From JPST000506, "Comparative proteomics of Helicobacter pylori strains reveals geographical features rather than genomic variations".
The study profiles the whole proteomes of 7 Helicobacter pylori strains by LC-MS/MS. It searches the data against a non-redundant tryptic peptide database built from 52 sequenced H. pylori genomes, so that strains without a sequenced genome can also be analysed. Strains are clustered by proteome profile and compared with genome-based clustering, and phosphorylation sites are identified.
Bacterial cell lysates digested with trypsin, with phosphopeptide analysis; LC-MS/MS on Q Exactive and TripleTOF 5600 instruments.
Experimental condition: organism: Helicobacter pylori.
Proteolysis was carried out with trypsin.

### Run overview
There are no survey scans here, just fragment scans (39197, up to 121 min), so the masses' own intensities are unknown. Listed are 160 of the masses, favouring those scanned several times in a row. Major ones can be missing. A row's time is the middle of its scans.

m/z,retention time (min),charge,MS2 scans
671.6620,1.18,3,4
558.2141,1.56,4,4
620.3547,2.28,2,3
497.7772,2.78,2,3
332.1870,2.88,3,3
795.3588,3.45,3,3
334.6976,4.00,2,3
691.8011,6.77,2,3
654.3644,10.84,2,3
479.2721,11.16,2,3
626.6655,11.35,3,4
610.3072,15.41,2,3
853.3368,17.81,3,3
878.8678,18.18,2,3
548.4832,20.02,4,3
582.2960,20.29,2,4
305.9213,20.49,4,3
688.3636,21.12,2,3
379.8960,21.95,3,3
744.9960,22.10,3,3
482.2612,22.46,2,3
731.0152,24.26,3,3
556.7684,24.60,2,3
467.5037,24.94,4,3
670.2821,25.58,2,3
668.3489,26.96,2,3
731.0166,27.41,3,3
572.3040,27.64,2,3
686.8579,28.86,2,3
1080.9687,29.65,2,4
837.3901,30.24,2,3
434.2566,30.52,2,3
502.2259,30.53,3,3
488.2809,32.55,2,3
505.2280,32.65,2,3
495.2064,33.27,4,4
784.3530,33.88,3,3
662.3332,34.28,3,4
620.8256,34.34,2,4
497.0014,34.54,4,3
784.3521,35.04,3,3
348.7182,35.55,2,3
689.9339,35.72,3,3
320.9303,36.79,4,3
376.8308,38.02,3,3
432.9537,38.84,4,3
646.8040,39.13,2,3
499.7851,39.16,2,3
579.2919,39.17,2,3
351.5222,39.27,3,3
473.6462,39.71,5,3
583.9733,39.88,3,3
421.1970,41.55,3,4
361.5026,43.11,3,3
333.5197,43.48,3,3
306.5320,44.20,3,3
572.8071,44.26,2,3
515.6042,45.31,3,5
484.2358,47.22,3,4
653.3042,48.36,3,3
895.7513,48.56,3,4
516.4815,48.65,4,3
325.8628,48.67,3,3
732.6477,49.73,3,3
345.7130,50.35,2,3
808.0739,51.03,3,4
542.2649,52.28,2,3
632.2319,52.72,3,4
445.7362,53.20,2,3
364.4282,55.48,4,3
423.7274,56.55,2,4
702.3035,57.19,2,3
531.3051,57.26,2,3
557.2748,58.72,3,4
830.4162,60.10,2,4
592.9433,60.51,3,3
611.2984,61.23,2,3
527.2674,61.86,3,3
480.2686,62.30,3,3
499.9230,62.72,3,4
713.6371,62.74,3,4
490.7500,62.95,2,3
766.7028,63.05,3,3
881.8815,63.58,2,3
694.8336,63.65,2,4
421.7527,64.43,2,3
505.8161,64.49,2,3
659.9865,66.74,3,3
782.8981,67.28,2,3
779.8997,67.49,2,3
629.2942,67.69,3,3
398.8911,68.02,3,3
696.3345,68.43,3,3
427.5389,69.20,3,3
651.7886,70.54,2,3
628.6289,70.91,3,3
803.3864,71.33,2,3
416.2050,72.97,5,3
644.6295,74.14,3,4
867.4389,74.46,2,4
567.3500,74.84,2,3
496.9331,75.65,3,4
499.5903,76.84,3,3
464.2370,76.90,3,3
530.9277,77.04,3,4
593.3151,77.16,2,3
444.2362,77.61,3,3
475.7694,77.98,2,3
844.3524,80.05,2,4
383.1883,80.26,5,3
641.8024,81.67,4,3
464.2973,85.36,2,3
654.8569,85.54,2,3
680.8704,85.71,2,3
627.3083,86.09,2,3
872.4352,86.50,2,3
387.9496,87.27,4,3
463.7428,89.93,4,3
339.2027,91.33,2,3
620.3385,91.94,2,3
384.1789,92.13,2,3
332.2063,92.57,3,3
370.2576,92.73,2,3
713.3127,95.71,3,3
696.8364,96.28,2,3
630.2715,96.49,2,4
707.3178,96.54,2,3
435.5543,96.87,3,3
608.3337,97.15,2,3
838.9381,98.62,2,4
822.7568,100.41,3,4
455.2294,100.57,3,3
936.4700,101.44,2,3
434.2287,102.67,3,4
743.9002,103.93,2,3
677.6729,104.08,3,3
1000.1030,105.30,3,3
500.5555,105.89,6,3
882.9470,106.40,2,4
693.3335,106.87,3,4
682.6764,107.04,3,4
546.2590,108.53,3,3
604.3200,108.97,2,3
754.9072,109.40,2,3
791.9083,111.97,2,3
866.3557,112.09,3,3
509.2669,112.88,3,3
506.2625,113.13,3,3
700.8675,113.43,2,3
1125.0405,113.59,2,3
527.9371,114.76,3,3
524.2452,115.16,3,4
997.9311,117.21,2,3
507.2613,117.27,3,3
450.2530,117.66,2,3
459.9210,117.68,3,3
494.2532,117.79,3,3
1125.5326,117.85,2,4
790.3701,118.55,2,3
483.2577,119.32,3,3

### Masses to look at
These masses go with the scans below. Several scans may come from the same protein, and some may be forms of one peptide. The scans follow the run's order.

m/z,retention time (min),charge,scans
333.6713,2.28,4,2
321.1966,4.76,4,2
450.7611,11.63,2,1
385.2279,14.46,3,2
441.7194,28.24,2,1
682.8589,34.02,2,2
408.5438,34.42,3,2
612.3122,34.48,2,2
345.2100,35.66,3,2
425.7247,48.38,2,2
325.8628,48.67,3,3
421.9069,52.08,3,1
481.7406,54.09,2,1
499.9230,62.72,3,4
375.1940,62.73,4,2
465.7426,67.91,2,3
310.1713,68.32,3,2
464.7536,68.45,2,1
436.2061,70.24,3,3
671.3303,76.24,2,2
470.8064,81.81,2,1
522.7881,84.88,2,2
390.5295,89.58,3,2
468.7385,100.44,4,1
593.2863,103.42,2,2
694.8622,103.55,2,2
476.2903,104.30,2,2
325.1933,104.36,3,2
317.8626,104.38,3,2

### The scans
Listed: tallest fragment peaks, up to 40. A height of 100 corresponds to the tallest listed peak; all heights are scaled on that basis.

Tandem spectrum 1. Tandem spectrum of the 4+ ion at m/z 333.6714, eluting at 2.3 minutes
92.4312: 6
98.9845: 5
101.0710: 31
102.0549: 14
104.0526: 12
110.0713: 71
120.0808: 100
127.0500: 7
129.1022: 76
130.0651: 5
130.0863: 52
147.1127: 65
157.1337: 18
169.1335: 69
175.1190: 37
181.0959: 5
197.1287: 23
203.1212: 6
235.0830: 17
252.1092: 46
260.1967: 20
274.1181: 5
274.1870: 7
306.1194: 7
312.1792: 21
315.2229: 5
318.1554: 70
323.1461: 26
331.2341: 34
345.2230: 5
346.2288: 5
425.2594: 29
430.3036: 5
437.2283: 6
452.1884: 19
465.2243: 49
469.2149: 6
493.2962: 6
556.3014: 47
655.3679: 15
Likeliest peptide: NHAEQPVMIHR
Assignment confidence: 99%
Fragment assignments:
  110.0713 immonium H
  556.3014 y4
  252.1092 b2
  175.1190 y1
  101.0710 immonium Q
  425.2594 y3
  323.1461 b3
  312.1792 y2
  452.1884 b4
  235.0830 b2-NH3
  655.3679 y5
  102.0549 immonium E
  104.0526 immonium M
  306.1194 b3-NH3

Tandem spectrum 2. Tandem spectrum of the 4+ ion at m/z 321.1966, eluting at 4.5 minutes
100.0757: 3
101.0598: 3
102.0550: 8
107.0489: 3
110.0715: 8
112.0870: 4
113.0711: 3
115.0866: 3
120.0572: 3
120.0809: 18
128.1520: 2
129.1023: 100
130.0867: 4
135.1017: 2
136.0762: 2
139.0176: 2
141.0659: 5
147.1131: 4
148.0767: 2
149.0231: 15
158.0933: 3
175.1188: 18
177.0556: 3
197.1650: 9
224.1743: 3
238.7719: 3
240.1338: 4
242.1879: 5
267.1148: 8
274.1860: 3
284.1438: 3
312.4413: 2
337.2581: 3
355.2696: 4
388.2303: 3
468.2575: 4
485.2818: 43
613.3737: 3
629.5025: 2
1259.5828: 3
Likeliest peptide: KLINAEKPNVR
Assignment confidence: 99%
Fragment assignments:
  485.2818 y4
  175.1188 y1
  102.0550 immonium E
  242.1879 b2
  468.2575 y4-NH3
  112.0870 immonium R-NH3
  355.2696 b3
  613.3737 y5
  224.1743 b2-H2O
  388.2303 y3
  158.0933 y1-NH3
  274.1860 y2
  337.2581 b3-H2O

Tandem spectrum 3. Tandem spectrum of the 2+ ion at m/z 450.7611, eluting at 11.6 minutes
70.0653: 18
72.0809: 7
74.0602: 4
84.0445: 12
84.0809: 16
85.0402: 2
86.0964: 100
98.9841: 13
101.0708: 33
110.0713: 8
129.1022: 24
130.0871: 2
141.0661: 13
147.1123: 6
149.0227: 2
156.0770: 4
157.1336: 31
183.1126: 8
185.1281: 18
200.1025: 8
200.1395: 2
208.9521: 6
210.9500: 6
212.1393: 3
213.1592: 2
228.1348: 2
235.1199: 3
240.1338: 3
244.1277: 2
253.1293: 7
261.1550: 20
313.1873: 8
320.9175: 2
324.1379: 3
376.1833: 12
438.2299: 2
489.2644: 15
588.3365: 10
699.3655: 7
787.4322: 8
Likeliest peptide: LAQVIDNK
Assignment confidence: 99%
Fragment assignments:
  86.0964 immonium L/I
  101.0708 immonium Q
  157.1336 a2
  129.1022 y1-H2O
  261.1550 y2
  185.1281 b2
  84.0809 immonium K-NH3
  489.2644 y4
  376.1833 y3
  84.0445 immonium Q-NH3
  588.3365 y5
  313.1873 b3
  200.1025 AQ internal
  787.4322 y7
  72.0809 immonium V
  699.3655 y6-NH3
  147.1123 y1
  200.1395 QV-CO internal
  228.1348 QV internal
  244.1277 y2-NH3
  130.0871 y1-NH3
  213.1592 VI internal

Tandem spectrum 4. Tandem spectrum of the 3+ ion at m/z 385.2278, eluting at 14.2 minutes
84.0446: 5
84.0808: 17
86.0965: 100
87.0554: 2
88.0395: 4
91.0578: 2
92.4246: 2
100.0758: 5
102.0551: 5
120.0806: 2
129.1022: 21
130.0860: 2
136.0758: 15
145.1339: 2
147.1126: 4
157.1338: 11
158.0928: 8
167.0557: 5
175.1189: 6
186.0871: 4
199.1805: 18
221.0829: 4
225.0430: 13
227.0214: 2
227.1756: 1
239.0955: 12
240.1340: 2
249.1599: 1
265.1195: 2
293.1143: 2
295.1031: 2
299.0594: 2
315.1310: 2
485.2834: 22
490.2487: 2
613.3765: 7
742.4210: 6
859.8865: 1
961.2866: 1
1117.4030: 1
Against scan 2, this peptide measures about 128.10 Da lighter. Shared peaks include scan 2's y1, y4 and y5. Moved by the same mass: scan 2's b3 to 227.1756 (b2 here).
Likeliest peptide: LINAEKPNVR
Assignment confidence: 99%
Fragment assignments:
  86.0965 immonium L/I
  485.2834 y4
  199.1805 a2
  84.0808 immonium K-NH3
  158.0928 y1-NH3
  613.3765 y5
  742.4210 y6
  175.1189 y1
  84.0446 immonium E-H2O
  102.0551 immonium E
  186.0871 NA internal
  315.1310 NAE internal
  87.0554 immonium N
  227.1756 b2

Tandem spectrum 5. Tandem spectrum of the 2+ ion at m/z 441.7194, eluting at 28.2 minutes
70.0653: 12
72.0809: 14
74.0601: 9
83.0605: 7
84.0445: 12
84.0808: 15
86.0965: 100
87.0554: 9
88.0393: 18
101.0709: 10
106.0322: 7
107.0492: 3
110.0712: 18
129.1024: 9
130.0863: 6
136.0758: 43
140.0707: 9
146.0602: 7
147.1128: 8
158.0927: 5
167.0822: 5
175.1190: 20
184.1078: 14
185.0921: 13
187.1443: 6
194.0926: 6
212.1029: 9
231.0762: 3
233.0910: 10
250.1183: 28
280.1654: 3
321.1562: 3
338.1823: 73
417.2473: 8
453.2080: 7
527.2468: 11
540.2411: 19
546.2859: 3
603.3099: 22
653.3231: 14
Likeliest peptide: QTLSDYR
Assignment confidence: 99%
Fragment assignments:
  86.0965 immonium L/I
  338.1823 y2
  136.0758 immonium Y
  175.1190 y1
  540.2411 y4
  88.0393 immonium D
  653.3231 y5
  84.0445 immonium Q-NH3
  527.2468 b5-H2O
  101.0709 a1
  212.1029 b2-H2O
  74.0601 immonium T
  453.2080 y3
  158.0927 y1-NH3
  321.1562 y2-NH3

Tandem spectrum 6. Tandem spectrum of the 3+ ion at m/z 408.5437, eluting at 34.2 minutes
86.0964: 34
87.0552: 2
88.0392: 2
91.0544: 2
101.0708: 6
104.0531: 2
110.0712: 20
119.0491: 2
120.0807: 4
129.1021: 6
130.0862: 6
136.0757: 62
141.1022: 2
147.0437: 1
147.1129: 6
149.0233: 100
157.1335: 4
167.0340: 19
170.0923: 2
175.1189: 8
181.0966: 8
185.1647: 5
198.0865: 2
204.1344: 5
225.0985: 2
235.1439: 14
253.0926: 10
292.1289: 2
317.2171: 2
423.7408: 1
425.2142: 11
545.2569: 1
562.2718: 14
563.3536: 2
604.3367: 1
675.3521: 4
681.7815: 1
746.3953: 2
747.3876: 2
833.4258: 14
Likeliest peptide: VYQSALHSYR
Assignment confidence: 99%
Fragment assignments:
  136.0757 immonium Y
  86.0964 immonium L/I
  110.0712 immonium H
  562.2718 y4
  833.4258 y7
  235.1439 a2
  425.2142 y3
  175.1189 y1
  101.0708 immonium Q
  675.3521 y5
  746.3953 y6
  225.0985 HS internal
  292.1289 YQ internal

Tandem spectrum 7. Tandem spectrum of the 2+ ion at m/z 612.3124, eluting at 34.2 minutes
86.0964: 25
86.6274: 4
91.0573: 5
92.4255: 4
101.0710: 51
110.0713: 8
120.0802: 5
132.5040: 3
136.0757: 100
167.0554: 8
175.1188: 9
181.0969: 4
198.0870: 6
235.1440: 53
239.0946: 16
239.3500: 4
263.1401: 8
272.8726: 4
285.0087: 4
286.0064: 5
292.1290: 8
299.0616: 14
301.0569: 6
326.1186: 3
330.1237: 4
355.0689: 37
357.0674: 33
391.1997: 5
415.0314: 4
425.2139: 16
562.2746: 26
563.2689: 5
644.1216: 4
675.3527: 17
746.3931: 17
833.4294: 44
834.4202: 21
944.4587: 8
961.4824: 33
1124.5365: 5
Same neutral mass as scan 6, in a different charge state and at about the same time. Recurring here: scan 6's y1, y3, y4, y5, y6 and y7.
Likeliest peptide: VYQSALHSYR
Assignment confidence: 99%
Fragment assignments:
  136.0757 immonium Y
  235.1440 a2
  101.0710 immonium Q
  833.4294 y7
  961.4824 y8
  562.2746 y4
  86.0964 immonium L/I
  746.3931 y6
  675.3527 y5
  425.2139 y3
  175.1188 y1
  292.1290 YQ internal
  944.4587 y8-NH3
  110.0713 immonium H
  263.1401 b2
  1124.5365 y9
  391.1997 b3

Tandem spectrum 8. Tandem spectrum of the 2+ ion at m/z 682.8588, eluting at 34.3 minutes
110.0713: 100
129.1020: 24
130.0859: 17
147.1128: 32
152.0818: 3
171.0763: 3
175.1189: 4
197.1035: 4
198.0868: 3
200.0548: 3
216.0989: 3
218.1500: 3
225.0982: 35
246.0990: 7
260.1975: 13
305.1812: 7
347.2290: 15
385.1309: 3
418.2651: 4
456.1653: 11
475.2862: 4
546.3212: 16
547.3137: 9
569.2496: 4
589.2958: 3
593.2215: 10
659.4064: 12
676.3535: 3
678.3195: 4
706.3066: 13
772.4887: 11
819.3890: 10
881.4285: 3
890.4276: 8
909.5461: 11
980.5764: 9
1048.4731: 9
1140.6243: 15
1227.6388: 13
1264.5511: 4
Likeliest peptide: HSC(+57.02)AHLLAQSLK
Assignment confidence: 99%
Fragment assignments:
  110.0713 immonium H
  225.0982 b2
  147.1128 y1
  129.1020 y1-H2O
  130.0859 y1-NH3
  546.3212 y5
  1140.6243 y10
  347.2290 y3
  260.1975 y2
  1227.6388 y11
  706.3066 b6
  659.4064 y6
  456.1653 b4
  772.4887 y7
  909.5461 y8
  819.3890 b7
  593.2215 b5
  980.5764 y9
  890.4276 b8
  197.1035 a2
  475.2862 y4
  216.0989 QS internal
  198.0868 QS-H2O internal
  385.1309 b3

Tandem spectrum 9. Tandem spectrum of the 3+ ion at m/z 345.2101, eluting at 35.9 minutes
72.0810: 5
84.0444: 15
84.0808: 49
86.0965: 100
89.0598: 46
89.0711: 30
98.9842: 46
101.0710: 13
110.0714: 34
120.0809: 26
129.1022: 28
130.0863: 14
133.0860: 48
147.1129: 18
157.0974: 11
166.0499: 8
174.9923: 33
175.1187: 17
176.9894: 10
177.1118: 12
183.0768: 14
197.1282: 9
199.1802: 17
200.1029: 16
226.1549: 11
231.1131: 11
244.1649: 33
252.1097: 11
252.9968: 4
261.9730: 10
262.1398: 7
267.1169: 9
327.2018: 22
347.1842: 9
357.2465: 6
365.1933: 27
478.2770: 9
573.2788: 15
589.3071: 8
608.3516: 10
Likeliest peptide: AQIIHNIPK
Assignment confidence: 50%
Alternative assignments: AQILHNIPK - 50%
I/L variants: identical fragment masses.
Fragment assignments, assuming the first:
  86.0965 immonium L/I
  84.0808 immonium K-NH3
  110.0714 immonium H
  244.1649 y2
  129.1022 y1-H2O
  365.1933 IHN internal
  147.1129 y1
  200.1029 b2
  84.0444 immonium Q-NH3
  183.0768 b2-NH3
  130.0863 y1-NH3
  101.0710 immonium Q
  226.1549 y2-H2O
  608.3516 y5
  478.2770 IIHN internal
  357.2465 y3

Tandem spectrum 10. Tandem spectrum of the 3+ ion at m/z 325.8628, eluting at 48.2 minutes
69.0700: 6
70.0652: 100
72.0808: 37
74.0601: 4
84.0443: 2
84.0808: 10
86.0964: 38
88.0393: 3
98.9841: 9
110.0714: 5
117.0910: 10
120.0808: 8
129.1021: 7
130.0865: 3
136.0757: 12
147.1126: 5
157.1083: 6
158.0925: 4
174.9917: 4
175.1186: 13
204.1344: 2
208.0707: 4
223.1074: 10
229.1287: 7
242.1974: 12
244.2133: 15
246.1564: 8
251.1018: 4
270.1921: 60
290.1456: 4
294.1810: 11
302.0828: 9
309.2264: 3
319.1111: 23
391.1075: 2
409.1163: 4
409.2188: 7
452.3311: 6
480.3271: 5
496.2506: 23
Likeliest peptide: RIPISYAR
Assignment confidence: 99%
Fragment assignments:
  70.0652 immonium P
  270.1921 b2
  86.0964 immonium L/I
  496.2506 y4
  175.1186 y1
  242.1974 a2
  136.0757 immonium Y
  223.1074 SY-CO internal
  246.1564 y2
  229.1287 y2-NH3
  409.2188 y3
  452.3311 a4
  157.1083 y1-H2O
  480.3271 b4
  251.1018 SY internal
  158.0925 y1-NH3

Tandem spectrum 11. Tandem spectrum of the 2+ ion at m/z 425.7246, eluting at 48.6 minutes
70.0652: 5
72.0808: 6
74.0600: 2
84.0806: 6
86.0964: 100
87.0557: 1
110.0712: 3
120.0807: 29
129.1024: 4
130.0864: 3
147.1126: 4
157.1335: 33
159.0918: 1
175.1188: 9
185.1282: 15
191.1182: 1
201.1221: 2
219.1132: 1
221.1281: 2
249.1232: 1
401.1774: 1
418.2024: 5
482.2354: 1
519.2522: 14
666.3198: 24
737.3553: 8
Likeliest peptide: LAFTNER
Assignment confidence: 98%
Fragment assignments:
  86.0964 immonium L/I
  157.1335 a2
  120.0807 immonium F
  666.3198 y5
  185.1282 b2
  519.2522 y4
  175.1188 y1
  737.3553 y6
  418.2024 y3
  74.0600 immonium T
  221.1281 FT-CO internal
  191.1182 AF-CO internal
  401.1774 y3-NH3
  249.1232 FT internal
  219.1132 AF internal
  87.0557 immonium N

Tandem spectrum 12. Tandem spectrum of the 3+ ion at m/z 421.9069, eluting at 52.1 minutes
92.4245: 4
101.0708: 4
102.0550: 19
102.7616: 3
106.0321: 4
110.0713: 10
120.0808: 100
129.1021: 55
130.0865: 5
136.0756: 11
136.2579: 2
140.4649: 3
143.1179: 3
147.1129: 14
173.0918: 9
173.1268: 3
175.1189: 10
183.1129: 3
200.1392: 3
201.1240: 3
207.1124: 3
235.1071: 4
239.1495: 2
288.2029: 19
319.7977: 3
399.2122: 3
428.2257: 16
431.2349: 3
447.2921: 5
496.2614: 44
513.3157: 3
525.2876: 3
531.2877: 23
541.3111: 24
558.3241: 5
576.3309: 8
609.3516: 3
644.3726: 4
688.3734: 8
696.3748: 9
Likeliest peptide: (+57.02)-VRDLFETAKK
Assignment confidence: 35%
Alternative assignments: VRD(+57.02)LFETAKK - 35%; none of these - 30%
Too few site-determining ions to place the modification firmly.
Fragment assignments, assuming the first:
  120.0808 immonium F
  129.1021 a1
  541.3111 b4
  102.0550 immonium E
  428.2257 b3
  147.1129 y1
  173.0918 TA internal
  576.3309 y5
  688.3734 b5
  558.3241 y5-H2O
  130.0865 y1-NH3
  447.2921 y4
  200.1392 AK internal
  513.3157 a4

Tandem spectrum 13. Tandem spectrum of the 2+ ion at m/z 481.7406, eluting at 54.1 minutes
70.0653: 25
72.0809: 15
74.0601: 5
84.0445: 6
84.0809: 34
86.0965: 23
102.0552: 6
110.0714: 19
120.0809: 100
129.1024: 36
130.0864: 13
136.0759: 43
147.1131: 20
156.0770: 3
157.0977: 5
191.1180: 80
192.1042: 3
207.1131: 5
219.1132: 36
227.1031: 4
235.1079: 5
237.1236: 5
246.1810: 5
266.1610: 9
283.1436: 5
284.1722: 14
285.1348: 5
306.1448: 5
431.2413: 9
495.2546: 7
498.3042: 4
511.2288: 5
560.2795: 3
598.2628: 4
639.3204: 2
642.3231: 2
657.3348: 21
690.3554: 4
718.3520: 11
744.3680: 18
Likeliest peptide: AFSPEFHK
Assignment confidence: 99%
Fragment assignments:
  120.0809 immonium F
  191.1180 a2
  129.1024 y1-H2O
  219.1132 b2
  84.0809 immonium K-NH3
  70.0653 immonium P
  657.3348 y5
  147.1131 y1
  110.0714 immonium H
  744.3680 y6
  284.1722 y2
  130.0864 y1-NH3
  431.2413 y3
  266.1610 y2-H2O
  102.0552 immonium E
  84.0445 immonium E-H2O
  306.1448 b3
  511.2288 PEFH internal
  207.1131 FS-CO internal
  235.1079 FS internal
  285.1348 FH internal
  227.1031 PE internal
  560.2795 y4
  639.3204 y5-H2O

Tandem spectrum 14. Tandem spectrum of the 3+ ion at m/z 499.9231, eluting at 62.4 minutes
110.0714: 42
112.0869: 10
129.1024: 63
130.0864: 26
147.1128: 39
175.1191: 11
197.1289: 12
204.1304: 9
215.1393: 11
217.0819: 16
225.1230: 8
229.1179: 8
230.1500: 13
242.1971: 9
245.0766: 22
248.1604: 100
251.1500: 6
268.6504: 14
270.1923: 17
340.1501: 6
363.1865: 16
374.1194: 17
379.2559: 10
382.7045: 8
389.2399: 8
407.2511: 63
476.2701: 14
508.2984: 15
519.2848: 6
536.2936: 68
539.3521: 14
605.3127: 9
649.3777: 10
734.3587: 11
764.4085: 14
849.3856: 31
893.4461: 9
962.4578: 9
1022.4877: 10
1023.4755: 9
Likeliest peptide: RIHEIDEELDTK
Assignment confidence: 99%
Fragment assignments:
  248.1604 y2
  536.2936 b4
  129.1024 y1-H2O
  407.2511 b3
  110.0714 immonium H
  147.1128 y1
  849.3856 y7
  130.0864 y1-NH3
  245.0766 DE internal
  270.1923 b2
  374.1194 DEE internal
  217.0819 DT internal
  363.1865 y3
  508.2984 a4
  764.4085 b6
  268.6504 b4 2+
  476.2701 y4
  230.1500 y2-H2O
  734.3587 y6
  649.3777 b5
  112.0869 immonium R-NH3
  1022.4877 b8
  379.2559 a3
  893.4461 b7
  962.4578 y8
  605.3127 y5
  242.1971 a2
  204.1304 b3 2+
  389.2399 b3-H2O
  382.7045 b6 2+
  229.1179 ID internal
  251.1500 IH internal

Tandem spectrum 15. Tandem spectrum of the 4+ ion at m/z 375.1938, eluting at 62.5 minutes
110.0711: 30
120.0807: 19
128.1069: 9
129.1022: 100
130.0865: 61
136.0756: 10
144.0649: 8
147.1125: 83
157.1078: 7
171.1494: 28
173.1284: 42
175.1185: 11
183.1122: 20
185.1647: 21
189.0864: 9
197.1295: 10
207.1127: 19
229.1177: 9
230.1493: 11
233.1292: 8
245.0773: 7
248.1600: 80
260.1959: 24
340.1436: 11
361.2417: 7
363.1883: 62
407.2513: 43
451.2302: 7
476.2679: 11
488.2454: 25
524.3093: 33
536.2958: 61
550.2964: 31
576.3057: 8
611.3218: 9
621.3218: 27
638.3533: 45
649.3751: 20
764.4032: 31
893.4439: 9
Same neutral mass as scan 14, in a different charge state and at about the same time. The peaks in common include that scan's b4, b5, b6, b7, y1, y2, y3 and y4.
Likeliest peptide: RIHEIDEELDTK
Assignment confidence: 99%
Fragment assignments:
  129.1022 y1-H2O
  147.1125 y1
  248.1600 y2
  363.1883 y3
  130.0865 y1-NH3
  536.2958 b4
  407.2513 b3
  764.4032 b6
  110.0711 immonium H
  649.3751 b5
  230.1493 y2-H2O
  476.2679 y4
  229.1177 ID internal
  893.4439 b7
  245.0773 DE internal

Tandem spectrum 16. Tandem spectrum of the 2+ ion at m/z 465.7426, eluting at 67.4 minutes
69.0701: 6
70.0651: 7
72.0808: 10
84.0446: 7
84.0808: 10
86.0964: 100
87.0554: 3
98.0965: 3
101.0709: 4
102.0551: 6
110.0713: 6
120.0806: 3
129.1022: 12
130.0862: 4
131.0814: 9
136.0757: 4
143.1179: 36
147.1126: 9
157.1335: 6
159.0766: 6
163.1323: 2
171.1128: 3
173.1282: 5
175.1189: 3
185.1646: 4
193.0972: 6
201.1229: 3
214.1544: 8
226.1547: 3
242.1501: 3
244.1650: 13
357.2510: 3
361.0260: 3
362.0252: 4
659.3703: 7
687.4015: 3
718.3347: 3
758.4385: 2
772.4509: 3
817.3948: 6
Likeliest peptide: ISEEDLPK
Assignment confidence: 99%
Fragment assignments:
  86.0964 immonium L/I
  244.1650 y2
  129.1022 y1-H2O
  84.0808 immonium K-NH3
  147.1126 y1
  70.0651 immonium P
  84.0446 immonium E-H2O
  102.0551 immonium E
  817.3948 y7
  173.1282 a2
  130.0862 y1-NH3
  201.1229 b2
  226.1547 y2-H2O
  357.2510 y3

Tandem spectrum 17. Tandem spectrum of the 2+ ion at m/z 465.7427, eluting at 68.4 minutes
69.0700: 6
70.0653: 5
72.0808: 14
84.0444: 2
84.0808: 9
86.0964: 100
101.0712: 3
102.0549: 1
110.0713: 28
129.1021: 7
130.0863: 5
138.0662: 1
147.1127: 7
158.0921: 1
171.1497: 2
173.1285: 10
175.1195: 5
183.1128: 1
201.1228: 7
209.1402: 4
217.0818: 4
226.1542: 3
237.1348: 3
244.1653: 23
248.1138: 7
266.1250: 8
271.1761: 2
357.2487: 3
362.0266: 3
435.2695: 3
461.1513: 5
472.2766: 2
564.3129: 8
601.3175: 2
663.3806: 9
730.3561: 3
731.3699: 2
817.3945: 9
Same precursor as scan 16. Recurring here: scan 16's b2, y1, y2, y3 and y7.
Likeliest peptide: ISEEDLPK
Assignment confidence: 99%
Fragment assignments:
  86.0964 immonium L/I
  244.1653 y2
  173.1285 a2
  817.3945 y7
  84.0808 immonium K-NH3
  129.1021 y1-H2O
  147.1127 y1
  201.1228 b2
  130.0863 y1-NH3
  70.0653 immonium P
  461.1513 SEED internal
  217.0818 SE internal
  226.1542 y2-H2O
  730.3561 y6
  357.2487 y3
  472.2766 y4
  601.3175 y5
  84.0444 immonium E-H2O
  183.1128 b2-H2O
  102.0549 immonium E
Probably mixed in: GAHVEFLR, 2+, precursor 464.75. Ions: y1 175.1195, b3 266.1250, y3 435.2695, y4 564.3129, y5 663.3806

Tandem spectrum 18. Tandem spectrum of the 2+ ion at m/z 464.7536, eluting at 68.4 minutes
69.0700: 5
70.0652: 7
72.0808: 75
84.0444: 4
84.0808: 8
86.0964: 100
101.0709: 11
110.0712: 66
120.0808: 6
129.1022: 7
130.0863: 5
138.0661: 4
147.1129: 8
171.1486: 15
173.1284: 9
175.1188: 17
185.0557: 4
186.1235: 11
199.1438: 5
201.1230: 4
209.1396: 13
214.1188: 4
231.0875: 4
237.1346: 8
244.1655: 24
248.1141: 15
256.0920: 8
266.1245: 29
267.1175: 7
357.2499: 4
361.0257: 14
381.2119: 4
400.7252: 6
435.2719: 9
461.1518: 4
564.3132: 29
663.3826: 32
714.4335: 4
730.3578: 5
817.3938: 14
Likeliest peptide: GAHVEFLR
Assignment confidence: 99%
Fragment assignments:
  86.0964 immonium L/I
  72.0808 immonium V
  110.0712 immonium H
  663.3826 y5
  564.3132 y4
  266.1245 b3
  175.1188 y1
  248.1141 b3-H2O
  209.1396 HV-CO internal
  101.0709 a2
  435.2719 y3
  237.1346 HV internal
  120.0808 immonium F
  400.7252 y6 2+
  84.0444 immonium E-H2O

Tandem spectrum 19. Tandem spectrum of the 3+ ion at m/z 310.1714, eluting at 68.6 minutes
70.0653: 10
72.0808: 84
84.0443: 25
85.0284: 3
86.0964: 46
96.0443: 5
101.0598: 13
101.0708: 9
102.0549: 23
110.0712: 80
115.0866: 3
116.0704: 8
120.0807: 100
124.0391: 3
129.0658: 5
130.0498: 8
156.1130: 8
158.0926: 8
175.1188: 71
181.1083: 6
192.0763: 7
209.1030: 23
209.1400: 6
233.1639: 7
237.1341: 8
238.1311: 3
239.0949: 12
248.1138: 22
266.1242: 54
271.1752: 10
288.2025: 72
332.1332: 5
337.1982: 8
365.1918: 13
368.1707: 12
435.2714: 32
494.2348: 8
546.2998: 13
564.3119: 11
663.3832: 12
The same neutral mass as scan 18, at another charge and at about the same time. Shared peaks include scan 18's b3, y1, y3, y4 and y5.
Likeliest peptide: GAHVEFLR
Assignment confidence: 99%
Fragment assignments:
  120.0807 immonium F
  72.0808 immonium V
  110.0712 immonium H
  288.2025 y2
  175.1188 y1
  266.1242 b3
  86.0964 immonium L/I
  435.2714 y3
  84.0443 immonium E-H2O
  102.0549 immonium E
  209.1030 AH internal
  248.1138 b3-H2O
  546.2998 y4-H2O
  365.1918 b4
  663.3832 y5
  564.3119 y4
  271.1752 y2-NH3
  101.0708 a2
  158.0926 y1-NH3
  494.2348 b5
  237.1341 HV internal
  337.1982 a4
  209.1400 HV-CO internal
  181.1083 AH-CO internal
  129.0658 b2
  238.1311 a3

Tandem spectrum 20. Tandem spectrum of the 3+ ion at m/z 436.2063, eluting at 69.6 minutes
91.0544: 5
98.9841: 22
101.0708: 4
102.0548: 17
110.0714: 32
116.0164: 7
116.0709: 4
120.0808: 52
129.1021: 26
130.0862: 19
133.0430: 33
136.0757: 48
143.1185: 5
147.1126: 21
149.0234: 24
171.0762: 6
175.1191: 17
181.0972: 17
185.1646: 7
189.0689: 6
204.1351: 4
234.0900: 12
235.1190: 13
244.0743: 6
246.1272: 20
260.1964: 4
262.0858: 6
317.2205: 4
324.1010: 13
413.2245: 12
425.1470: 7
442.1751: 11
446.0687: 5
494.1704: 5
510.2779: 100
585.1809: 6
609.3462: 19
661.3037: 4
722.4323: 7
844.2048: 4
Likeliest peptide: C(+57.02)TYC(+57.02)IVPHTR
Assignment confidence: 99%
Fragment assignments:
  510.2779 y4
  136.0757 immonium Y
  133.0430 a1
  110.0714 immonium H
  609.3462 y5
  175.1191 y1
  324.1010 YC(+57.02) internal
  235.1190 PH internal
  234.0900 a2
  413.2245 y3
  425.1470 b3
  722.4323 y6
  585.1809 b4
  244.0743 b2-H2O
  262.0858 b2

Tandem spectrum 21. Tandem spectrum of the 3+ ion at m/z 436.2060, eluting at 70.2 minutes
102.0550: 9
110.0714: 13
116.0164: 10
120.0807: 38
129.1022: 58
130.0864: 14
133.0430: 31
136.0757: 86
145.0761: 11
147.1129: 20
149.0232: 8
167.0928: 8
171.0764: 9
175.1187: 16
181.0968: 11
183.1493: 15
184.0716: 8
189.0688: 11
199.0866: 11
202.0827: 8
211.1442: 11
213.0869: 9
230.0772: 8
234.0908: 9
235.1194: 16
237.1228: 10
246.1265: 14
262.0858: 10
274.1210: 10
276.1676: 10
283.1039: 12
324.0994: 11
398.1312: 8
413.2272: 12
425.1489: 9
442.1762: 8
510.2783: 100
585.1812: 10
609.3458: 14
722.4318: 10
The same precursor as scan 20. The peaks in common include scan 20's b2, b3, b4, y1, y3, y4, y5 and y6.
Likeliest peptide: C(+57.02)TYC(+57.02)IVPHTR
Assignment confidence: 99%
Fragment assignments:
  510.2783 y4
  136.0757 immonium Y
  133.0430 a1
  235.1194 PH internal
  175.1187 y1
  246.1265 C(+57.02)I-CO internal
  609.3458 y5
  110.0714 immonium H
  413.2272 y3
  324.0994 YC(+57.02) internal
  722.4318 y6
  585.1812 b4
  274.1210 C(+57.02)I internal
  262.0858 b2
  276.1676 y2
  234.0908 a2
  425.1489 b3

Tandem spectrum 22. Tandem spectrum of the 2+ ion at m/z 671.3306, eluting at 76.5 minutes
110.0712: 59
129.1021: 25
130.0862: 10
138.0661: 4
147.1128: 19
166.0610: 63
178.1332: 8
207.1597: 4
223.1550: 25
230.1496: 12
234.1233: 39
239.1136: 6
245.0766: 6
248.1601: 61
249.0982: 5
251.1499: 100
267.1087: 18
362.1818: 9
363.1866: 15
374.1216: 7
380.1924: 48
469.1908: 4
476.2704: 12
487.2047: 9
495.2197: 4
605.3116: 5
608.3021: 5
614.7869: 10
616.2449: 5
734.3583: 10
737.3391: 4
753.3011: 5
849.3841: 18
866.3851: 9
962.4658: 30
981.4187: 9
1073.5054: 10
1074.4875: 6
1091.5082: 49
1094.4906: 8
Against scan 15, this peptide measures about 156.10 Da lighter. Recurring here: that scan's y1, y2, y3 and y4. Moved by the same mass: that scan's b3 to 251.1499 (b2 here), b4 to 380.1924 (b3 here), b6 to 608.3021 (b5 here), b7 to 737.3391 (b6 here).
Likeliest peptide: IHEIDEELDTK
Assignment confidence: 99%
Fragment assignments:
  251.1499 b2
  248.1601 y2
  110.0712 immonium H
  1091.5082 y9
  380.1924 b3
  962.4658 y8
  129.1021 y1-H2O
  223.1550 a2
  147.1128 y1
  267.1087 HE internal
  849.3841 y7
  363.1866 y3
  476.2704 y4
  230.1496 y2-H2O
  1073.5054 y9-H2O
  734.3583 y6
  614.7869 y10 2+
  130.0862 y1-NH3
  866.3851 b7
  362.1818 b3-H2O
  487.2047 EIDE internal
  1094.4906 b9
  374.1216 DEE internal
  239.1136 HE-CO internal
  245.0766 DE internal
  1074.4875 y9-NH3
  249.0982 HE-H2O internal
  605.3116 y5
  608.3021 b5
  495.2197 HEID internal
  737.3391 b6

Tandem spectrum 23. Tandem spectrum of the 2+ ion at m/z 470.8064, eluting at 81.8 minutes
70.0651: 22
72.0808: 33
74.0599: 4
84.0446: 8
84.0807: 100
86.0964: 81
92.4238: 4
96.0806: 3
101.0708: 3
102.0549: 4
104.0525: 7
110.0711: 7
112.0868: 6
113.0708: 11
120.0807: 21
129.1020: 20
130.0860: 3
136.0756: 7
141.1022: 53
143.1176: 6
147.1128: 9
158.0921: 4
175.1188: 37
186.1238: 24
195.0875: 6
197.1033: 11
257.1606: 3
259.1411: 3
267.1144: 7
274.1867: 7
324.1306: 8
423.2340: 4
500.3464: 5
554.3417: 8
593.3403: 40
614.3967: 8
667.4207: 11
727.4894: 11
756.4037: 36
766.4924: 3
Likeliest peptide: GRLNLIVR
Assignment confidence: 99%
Fragment assignments:
  86.0964 immonium L/I
  175.1188 y1
  72.0808 immonium V
  667.4207 b6
  727.4894 y6
  197.1033 b2-NH3
  554.3417 b5
  614.3967 y5
  274.1867 y2
  112.0868 immonium R-NH3
  158.0921 y1-NH3
  766.4924 b7
  257.1606 y2-NH3

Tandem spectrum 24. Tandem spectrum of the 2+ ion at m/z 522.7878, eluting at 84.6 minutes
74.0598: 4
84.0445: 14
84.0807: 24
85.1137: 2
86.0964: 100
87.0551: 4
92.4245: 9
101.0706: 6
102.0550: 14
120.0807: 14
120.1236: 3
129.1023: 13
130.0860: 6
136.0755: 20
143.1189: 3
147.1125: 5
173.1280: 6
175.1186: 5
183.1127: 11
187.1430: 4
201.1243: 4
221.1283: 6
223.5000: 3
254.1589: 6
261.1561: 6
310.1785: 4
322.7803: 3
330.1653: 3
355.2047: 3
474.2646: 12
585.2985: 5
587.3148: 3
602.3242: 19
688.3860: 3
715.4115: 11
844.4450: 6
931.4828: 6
Likeliest peptide: LSEIQGIER
Assignment confidence: 99%
Fragment assignments:
  86.0964 immonium L/I
  602.3242 y5
  84.0445 immonium E-H2O
  102.0550 immonium E
  474.2646 y4
  183.1127 b2-H2O
  715.4115 y6
  931.4828 y8
  101.0706 immonium Q
  173.1280 a2
  844.4450 y7
  585.2985 y5-NH3
  175.1186 y1
  201.1243 b2
  330.1653 b3

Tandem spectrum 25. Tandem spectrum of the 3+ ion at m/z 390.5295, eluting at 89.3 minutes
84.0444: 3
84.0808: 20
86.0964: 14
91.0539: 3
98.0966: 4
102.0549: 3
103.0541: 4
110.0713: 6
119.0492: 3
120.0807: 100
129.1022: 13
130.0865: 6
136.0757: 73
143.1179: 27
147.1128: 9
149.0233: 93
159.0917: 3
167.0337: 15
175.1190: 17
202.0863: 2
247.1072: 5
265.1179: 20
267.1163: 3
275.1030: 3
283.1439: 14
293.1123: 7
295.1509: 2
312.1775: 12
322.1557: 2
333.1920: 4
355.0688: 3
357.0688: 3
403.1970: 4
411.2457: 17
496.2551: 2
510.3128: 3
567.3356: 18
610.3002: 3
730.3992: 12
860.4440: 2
Likeliest peptide: FYEYGVVHR
Assignment confidence: 99%
Fragment assignments:
  120.0807 immonium F
  136.0757 immonium Y
  265.1179 YE-CO internal
  567.3356 y5
  411.2457 y3
  175.1190 y1
  283.1439 a2
  312.1775 y2
  730.3992 y6
  293.1123 YE internal
  110.0713 immonium H
  275.1030 YE-H2O internal
  510.3128 y4
  102.0549 immonium E
  84.0444 immonium E-H2O
  295.1509 y2-NH3

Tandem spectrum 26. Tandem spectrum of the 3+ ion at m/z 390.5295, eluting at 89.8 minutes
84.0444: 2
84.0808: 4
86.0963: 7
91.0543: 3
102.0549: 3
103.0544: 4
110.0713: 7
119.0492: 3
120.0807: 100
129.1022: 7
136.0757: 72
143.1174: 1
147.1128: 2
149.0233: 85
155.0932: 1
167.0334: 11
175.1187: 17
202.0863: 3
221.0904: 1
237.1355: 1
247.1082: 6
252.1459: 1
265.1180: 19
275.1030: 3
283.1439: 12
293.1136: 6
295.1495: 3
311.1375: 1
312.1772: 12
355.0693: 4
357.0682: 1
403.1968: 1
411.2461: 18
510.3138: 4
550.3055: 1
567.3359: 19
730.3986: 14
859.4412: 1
The same precursor as scan 25. Recurring here: that scan's y1, y2, y3, y4, y5 and y6.
Likeliest peptide: FYEYGVVHR
Assignment confidence: 99%
Fragment assignments:
  120.0807 immonium F
  136.0757 immonium Y
  265.1180 YE-CO internal
  567.3359 y5
  411.2461 y3
  175.1187 y1
  730.3986 y6
  312.1772 y2
  283.1439 a2
  110.0713 immonium H
  293.1136 YE internal
  510.3138 y4
  102.0549 immonium E
  275.1030 YE-H2O internal
  295.1495 y2-NH3
  84.0444 immonium E-H2O
  859.4412 y7
  311.1375 b2
  237.1355 VH internal
  221.0904 YG internal
  550.3055 y5-NH3

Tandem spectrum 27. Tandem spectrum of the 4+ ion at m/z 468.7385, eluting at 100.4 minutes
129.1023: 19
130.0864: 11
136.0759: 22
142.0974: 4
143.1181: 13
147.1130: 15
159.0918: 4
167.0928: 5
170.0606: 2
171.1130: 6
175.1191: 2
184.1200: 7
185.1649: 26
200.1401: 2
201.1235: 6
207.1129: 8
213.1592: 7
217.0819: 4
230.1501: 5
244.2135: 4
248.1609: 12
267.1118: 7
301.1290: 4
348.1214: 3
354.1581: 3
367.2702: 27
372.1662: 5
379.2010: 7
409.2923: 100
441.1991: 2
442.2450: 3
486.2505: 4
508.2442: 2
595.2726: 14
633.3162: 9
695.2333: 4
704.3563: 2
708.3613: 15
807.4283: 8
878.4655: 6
Likeliest peptide: IVAYHESGHAVISEMTK
Assignment confidence: 99%
Fragment assignments:
  185.1649 a2
  136.0759 immonium Y
  129.1023 y1-H2O
  147.1130 y1
  708.3613 y6
  595.2726 y5
  248.1609 y2
  130.0864 y1-NH3
  807.4283 y7
  213.1592 b2
  379.2010 y3
  878.4655 y8
  372.1662 AYH internal
  230.1501 y2-H2O
  348.1214 SEM internal
  508.2442 y4

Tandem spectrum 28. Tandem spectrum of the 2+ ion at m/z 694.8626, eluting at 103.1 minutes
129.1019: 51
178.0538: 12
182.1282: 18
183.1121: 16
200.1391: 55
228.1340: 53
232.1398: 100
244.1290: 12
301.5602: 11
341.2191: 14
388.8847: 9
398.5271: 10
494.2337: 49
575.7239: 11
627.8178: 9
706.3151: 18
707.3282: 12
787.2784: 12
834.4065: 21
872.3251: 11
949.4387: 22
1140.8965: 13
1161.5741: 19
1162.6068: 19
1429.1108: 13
Likeliest peptide: QVLVDKPDFN(+0.98)GR
Assignment confidence: 99%
Fragment assignments:
  232.1398 y2
  200.1391 a2
  228.1340 b2
  494.2337 y4
  949.4387 y8
  834.4065 y7
  1161.5741 y10
  706.3151 y6
  341.2191 b3
  244.1290 DK internal

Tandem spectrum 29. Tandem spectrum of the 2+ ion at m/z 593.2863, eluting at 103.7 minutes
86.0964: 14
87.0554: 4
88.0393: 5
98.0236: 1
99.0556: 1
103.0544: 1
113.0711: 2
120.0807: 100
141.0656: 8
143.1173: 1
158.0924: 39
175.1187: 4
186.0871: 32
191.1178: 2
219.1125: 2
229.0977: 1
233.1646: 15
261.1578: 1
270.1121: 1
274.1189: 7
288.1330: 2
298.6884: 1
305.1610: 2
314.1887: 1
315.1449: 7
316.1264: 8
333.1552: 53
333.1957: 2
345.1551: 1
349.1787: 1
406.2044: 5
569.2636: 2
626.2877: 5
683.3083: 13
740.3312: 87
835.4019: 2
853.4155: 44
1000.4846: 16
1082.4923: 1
Likeliest peptide: NAFLGGGYGSSR
Assignment confidence: 99%
Fragment assignments:
  120.0807 immonium F
  740.3312 y8
  333.1552 b3
  853.4155 y9
  158.0924 a2
  186.0871 b2
  1000.4846 y10
  233.1646 FL-CO internal
  86.0964 immonium L/I
  683.3083 y7
  316.1264 b3-NH3
  315.1449 b3-H2O
  626.2877 y6
  406.2044 y4
  175.1187 y1
  87.0554 a1
  219.1125 AF internal
  305.1610 a3
  835.4019 y9-H2O
  569.2636 y5
  191.1178 AF-CO internal
  261.1578 FL internal
  349.1787 y3

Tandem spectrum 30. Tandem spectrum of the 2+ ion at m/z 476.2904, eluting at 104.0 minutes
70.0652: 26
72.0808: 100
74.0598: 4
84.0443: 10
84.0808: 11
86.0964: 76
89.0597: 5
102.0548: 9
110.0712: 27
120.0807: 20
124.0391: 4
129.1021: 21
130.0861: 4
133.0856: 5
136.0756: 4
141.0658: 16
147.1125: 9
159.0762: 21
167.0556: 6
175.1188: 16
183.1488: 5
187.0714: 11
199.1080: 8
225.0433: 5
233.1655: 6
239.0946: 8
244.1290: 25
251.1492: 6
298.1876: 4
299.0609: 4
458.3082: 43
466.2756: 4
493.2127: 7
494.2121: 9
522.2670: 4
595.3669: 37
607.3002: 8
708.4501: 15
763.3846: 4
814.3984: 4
Likeliest peptide: SGVLHGLLR
Assignment confidence: 99%
Fragment assignments:
  72.0808 immonium V
  86.0964 immonium L/I
  458.3082 y4
  595.3669 y5
  110.0712 immonium H
  244.1290 b3
  175.1188 y1
  708.4501 y6
  251.1492 LH internal
  298.1876 y5 2+

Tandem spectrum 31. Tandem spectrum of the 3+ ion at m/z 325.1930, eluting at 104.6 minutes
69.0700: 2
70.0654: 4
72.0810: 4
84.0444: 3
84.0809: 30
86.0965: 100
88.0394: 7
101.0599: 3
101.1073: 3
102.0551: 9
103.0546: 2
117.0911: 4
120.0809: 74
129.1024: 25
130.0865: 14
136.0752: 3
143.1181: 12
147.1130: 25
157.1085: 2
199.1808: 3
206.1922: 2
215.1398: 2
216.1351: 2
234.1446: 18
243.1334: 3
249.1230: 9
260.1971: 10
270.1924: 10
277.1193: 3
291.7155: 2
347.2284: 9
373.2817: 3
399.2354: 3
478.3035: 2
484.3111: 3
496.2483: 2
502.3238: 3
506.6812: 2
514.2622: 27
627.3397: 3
Likeliest peptide: RIEDLLSK
Assignment confidence: 99%
Fragment assignments:
  86.0965 immonium L/I
  84.0809 immonium K-NH3
  514.2622 b4
  147.1130 y1
  129.1024 y1-H2O
  234.1446 y2
  130.0865 y1-NH3
  270.1924 b2
  102.0551 immonium E
  347.2284 y3
  249.1230 b4-NH3 2+
  88.0394 immonium D
  84.0444 immonium E-H2O
  399.2354 b3
  627.3397 b5
  101.1073 immonium K
  243.1334 IE internal
  215.1398 IE-CO internal
  216.1351 y2-H2O
  496.2483 b4-H2O

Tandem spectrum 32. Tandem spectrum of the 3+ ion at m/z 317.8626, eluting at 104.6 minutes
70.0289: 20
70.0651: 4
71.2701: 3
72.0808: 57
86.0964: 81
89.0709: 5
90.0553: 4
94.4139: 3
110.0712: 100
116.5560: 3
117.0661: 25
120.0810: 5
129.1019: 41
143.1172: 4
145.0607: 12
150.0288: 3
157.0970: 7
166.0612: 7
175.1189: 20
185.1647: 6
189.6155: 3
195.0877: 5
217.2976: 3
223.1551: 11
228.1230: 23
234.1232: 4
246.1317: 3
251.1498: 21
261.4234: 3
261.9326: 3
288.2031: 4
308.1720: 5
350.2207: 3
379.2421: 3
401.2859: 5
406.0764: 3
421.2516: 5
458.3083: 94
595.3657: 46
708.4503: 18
Same neutral mass as scan 30, in a different charge state. The peaks in common include scan 30's y1, y4, y5 and y6.
Likeliest peptide: SGVLHGLLR
Assignment confidence: 99%
Fragment assignments:
  110.0712 immonium H
  458.3083 y4
  86.0964 immonium L/I
  72.0808 immonium V
  595.3657 y5
  129.1019 GV-CO internal
  117.0661 a2
  251.1498 LH internal
  175.1189 y1
  708.4503 y6
  145.0607 b2
  223.1551 LH-CO internal
  157.0970 GV internal
  401.2859 y3
  195.0877 HG internal
  308.1720 LHG internal
  288.2031 y2
  350.2207 VLH internal

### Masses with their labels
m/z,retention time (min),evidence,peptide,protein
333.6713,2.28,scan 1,NHAEQPVMIHR,thrS
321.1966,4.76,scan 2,KLINAEKPNVR,ftsH
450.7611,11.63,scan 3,LAQVIDNK,Phospho-2-dehydro-3-deoxyheptonate aldolase (A0AAE7P7P2)
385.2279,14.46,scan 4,LINAEKPNVR,ftsH
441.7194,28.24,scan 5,QTLSDYR,ftsH
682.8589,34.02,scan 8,HSC(+57.02)AHLLAQSLK,thrS
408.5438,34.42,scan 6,VYQSALHSYR,thrS
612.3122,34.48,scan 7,VYQSALHSYR,thrS
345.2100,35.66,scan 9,AQIIHNIPK (I or L uncertain),prephenate dehydrogenase (A0A6F8E872)
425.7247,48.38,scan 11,LAFTNER,a variant or close relative of thrS
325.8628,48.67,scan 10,RIPISYAR,secY
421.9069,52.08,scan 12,(+57.02)-VRDLFETAKK (only a guess),"ftsH, if the peptide is right"
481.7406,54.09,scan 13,AFSPEFHK,M3 family oligoendopeptidase (A0A7K1NZH6)
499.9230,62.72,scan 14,RIHEIDEELDTK,M3 family oligoendopeptidase (A0A7K1NZH6)
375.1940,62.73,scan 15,RIHEIDEELDTK,M3 family oligoendopeptidase (A0A7K1NZH6)
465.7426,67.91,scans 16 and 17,ISEEDLPK,thrS
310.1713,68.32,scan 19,GAHVEFLR,Phospho-2-dehydro-3-deoxyheptonate aldolase (A0AAE7P7P2)
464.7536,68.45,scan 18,GAHVEFLR,Phospho-2-dehydro-3-deoxyheptonate aldolase (A0AAE7P7P2)
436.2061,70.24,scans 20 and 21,C(+57.02)TYC(+57.02)IVPHTR,a variant or close relative of miaB
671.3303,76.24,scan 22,IHEIDEELDTK,M3 family oligoendopeptidase (A0A7K1NZH6)
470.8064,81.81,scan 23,GRLNLIVR,Phospho-2-dehydro-3-deoxyheptonate aldolase (A0AAE7P7P2)
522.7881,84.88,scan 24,LSEIQGIER,miaB
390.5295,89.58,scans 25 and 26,FYEYGVVHR,thrS
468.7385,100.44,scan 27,IVAYHESGHAVISEMTK,ftsH
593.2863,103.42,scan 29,NAFLGGGYGSSR,ftsH
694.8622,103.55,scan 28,QVLVDKPDFN(+0.98)GR,ftsH
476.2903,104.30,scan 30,SGVLHGLLR,thrS
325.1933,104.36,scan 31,RIEDLLSK,a variant or close relative of thrS
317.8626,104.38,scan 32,SGVLHGLLR,thrS

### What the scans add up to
- Scans 1, 6, 7, 8, 11, 16, 17, 25, 26, 30, 31 and 32: 8 peptides of Threonine--tRNA ligase (thrS, P56071) or of its close relatives.
- Scans 2, 4, 5, 27, 28 and 29: 6 peptides of ATP-dependent zinc metalloprotease FtsH (ftsH, P71408). These scans cover residues 158-168, 336-347, 430-446, 542-553 and 580-586 of its 632 residues. Scan 12 may belong here too.
- Scans 3, 18, 19 and 23: 3 peptides of Phospho-2-dehydro-3-deoxyheptonate aldolase (HG562_00625, A0AAE7P7P2). These scans cover residues 54-61, 274-281 and 314-321 of its 449 residues.
- Scans 13, 14, 15 and 22: 3 peptides of M3 family oligoendopeptidase (F7218_01730, A0A7K1NZH6). These scans cover residues 309-316 and 445-456 of its 578 residues.
- Scans 20, 21 and 24: 2 peptides of tRNA-2-methylthio-N(6)-dimethylallyladenosine synthase (miaB, P56131) or of its close relatives.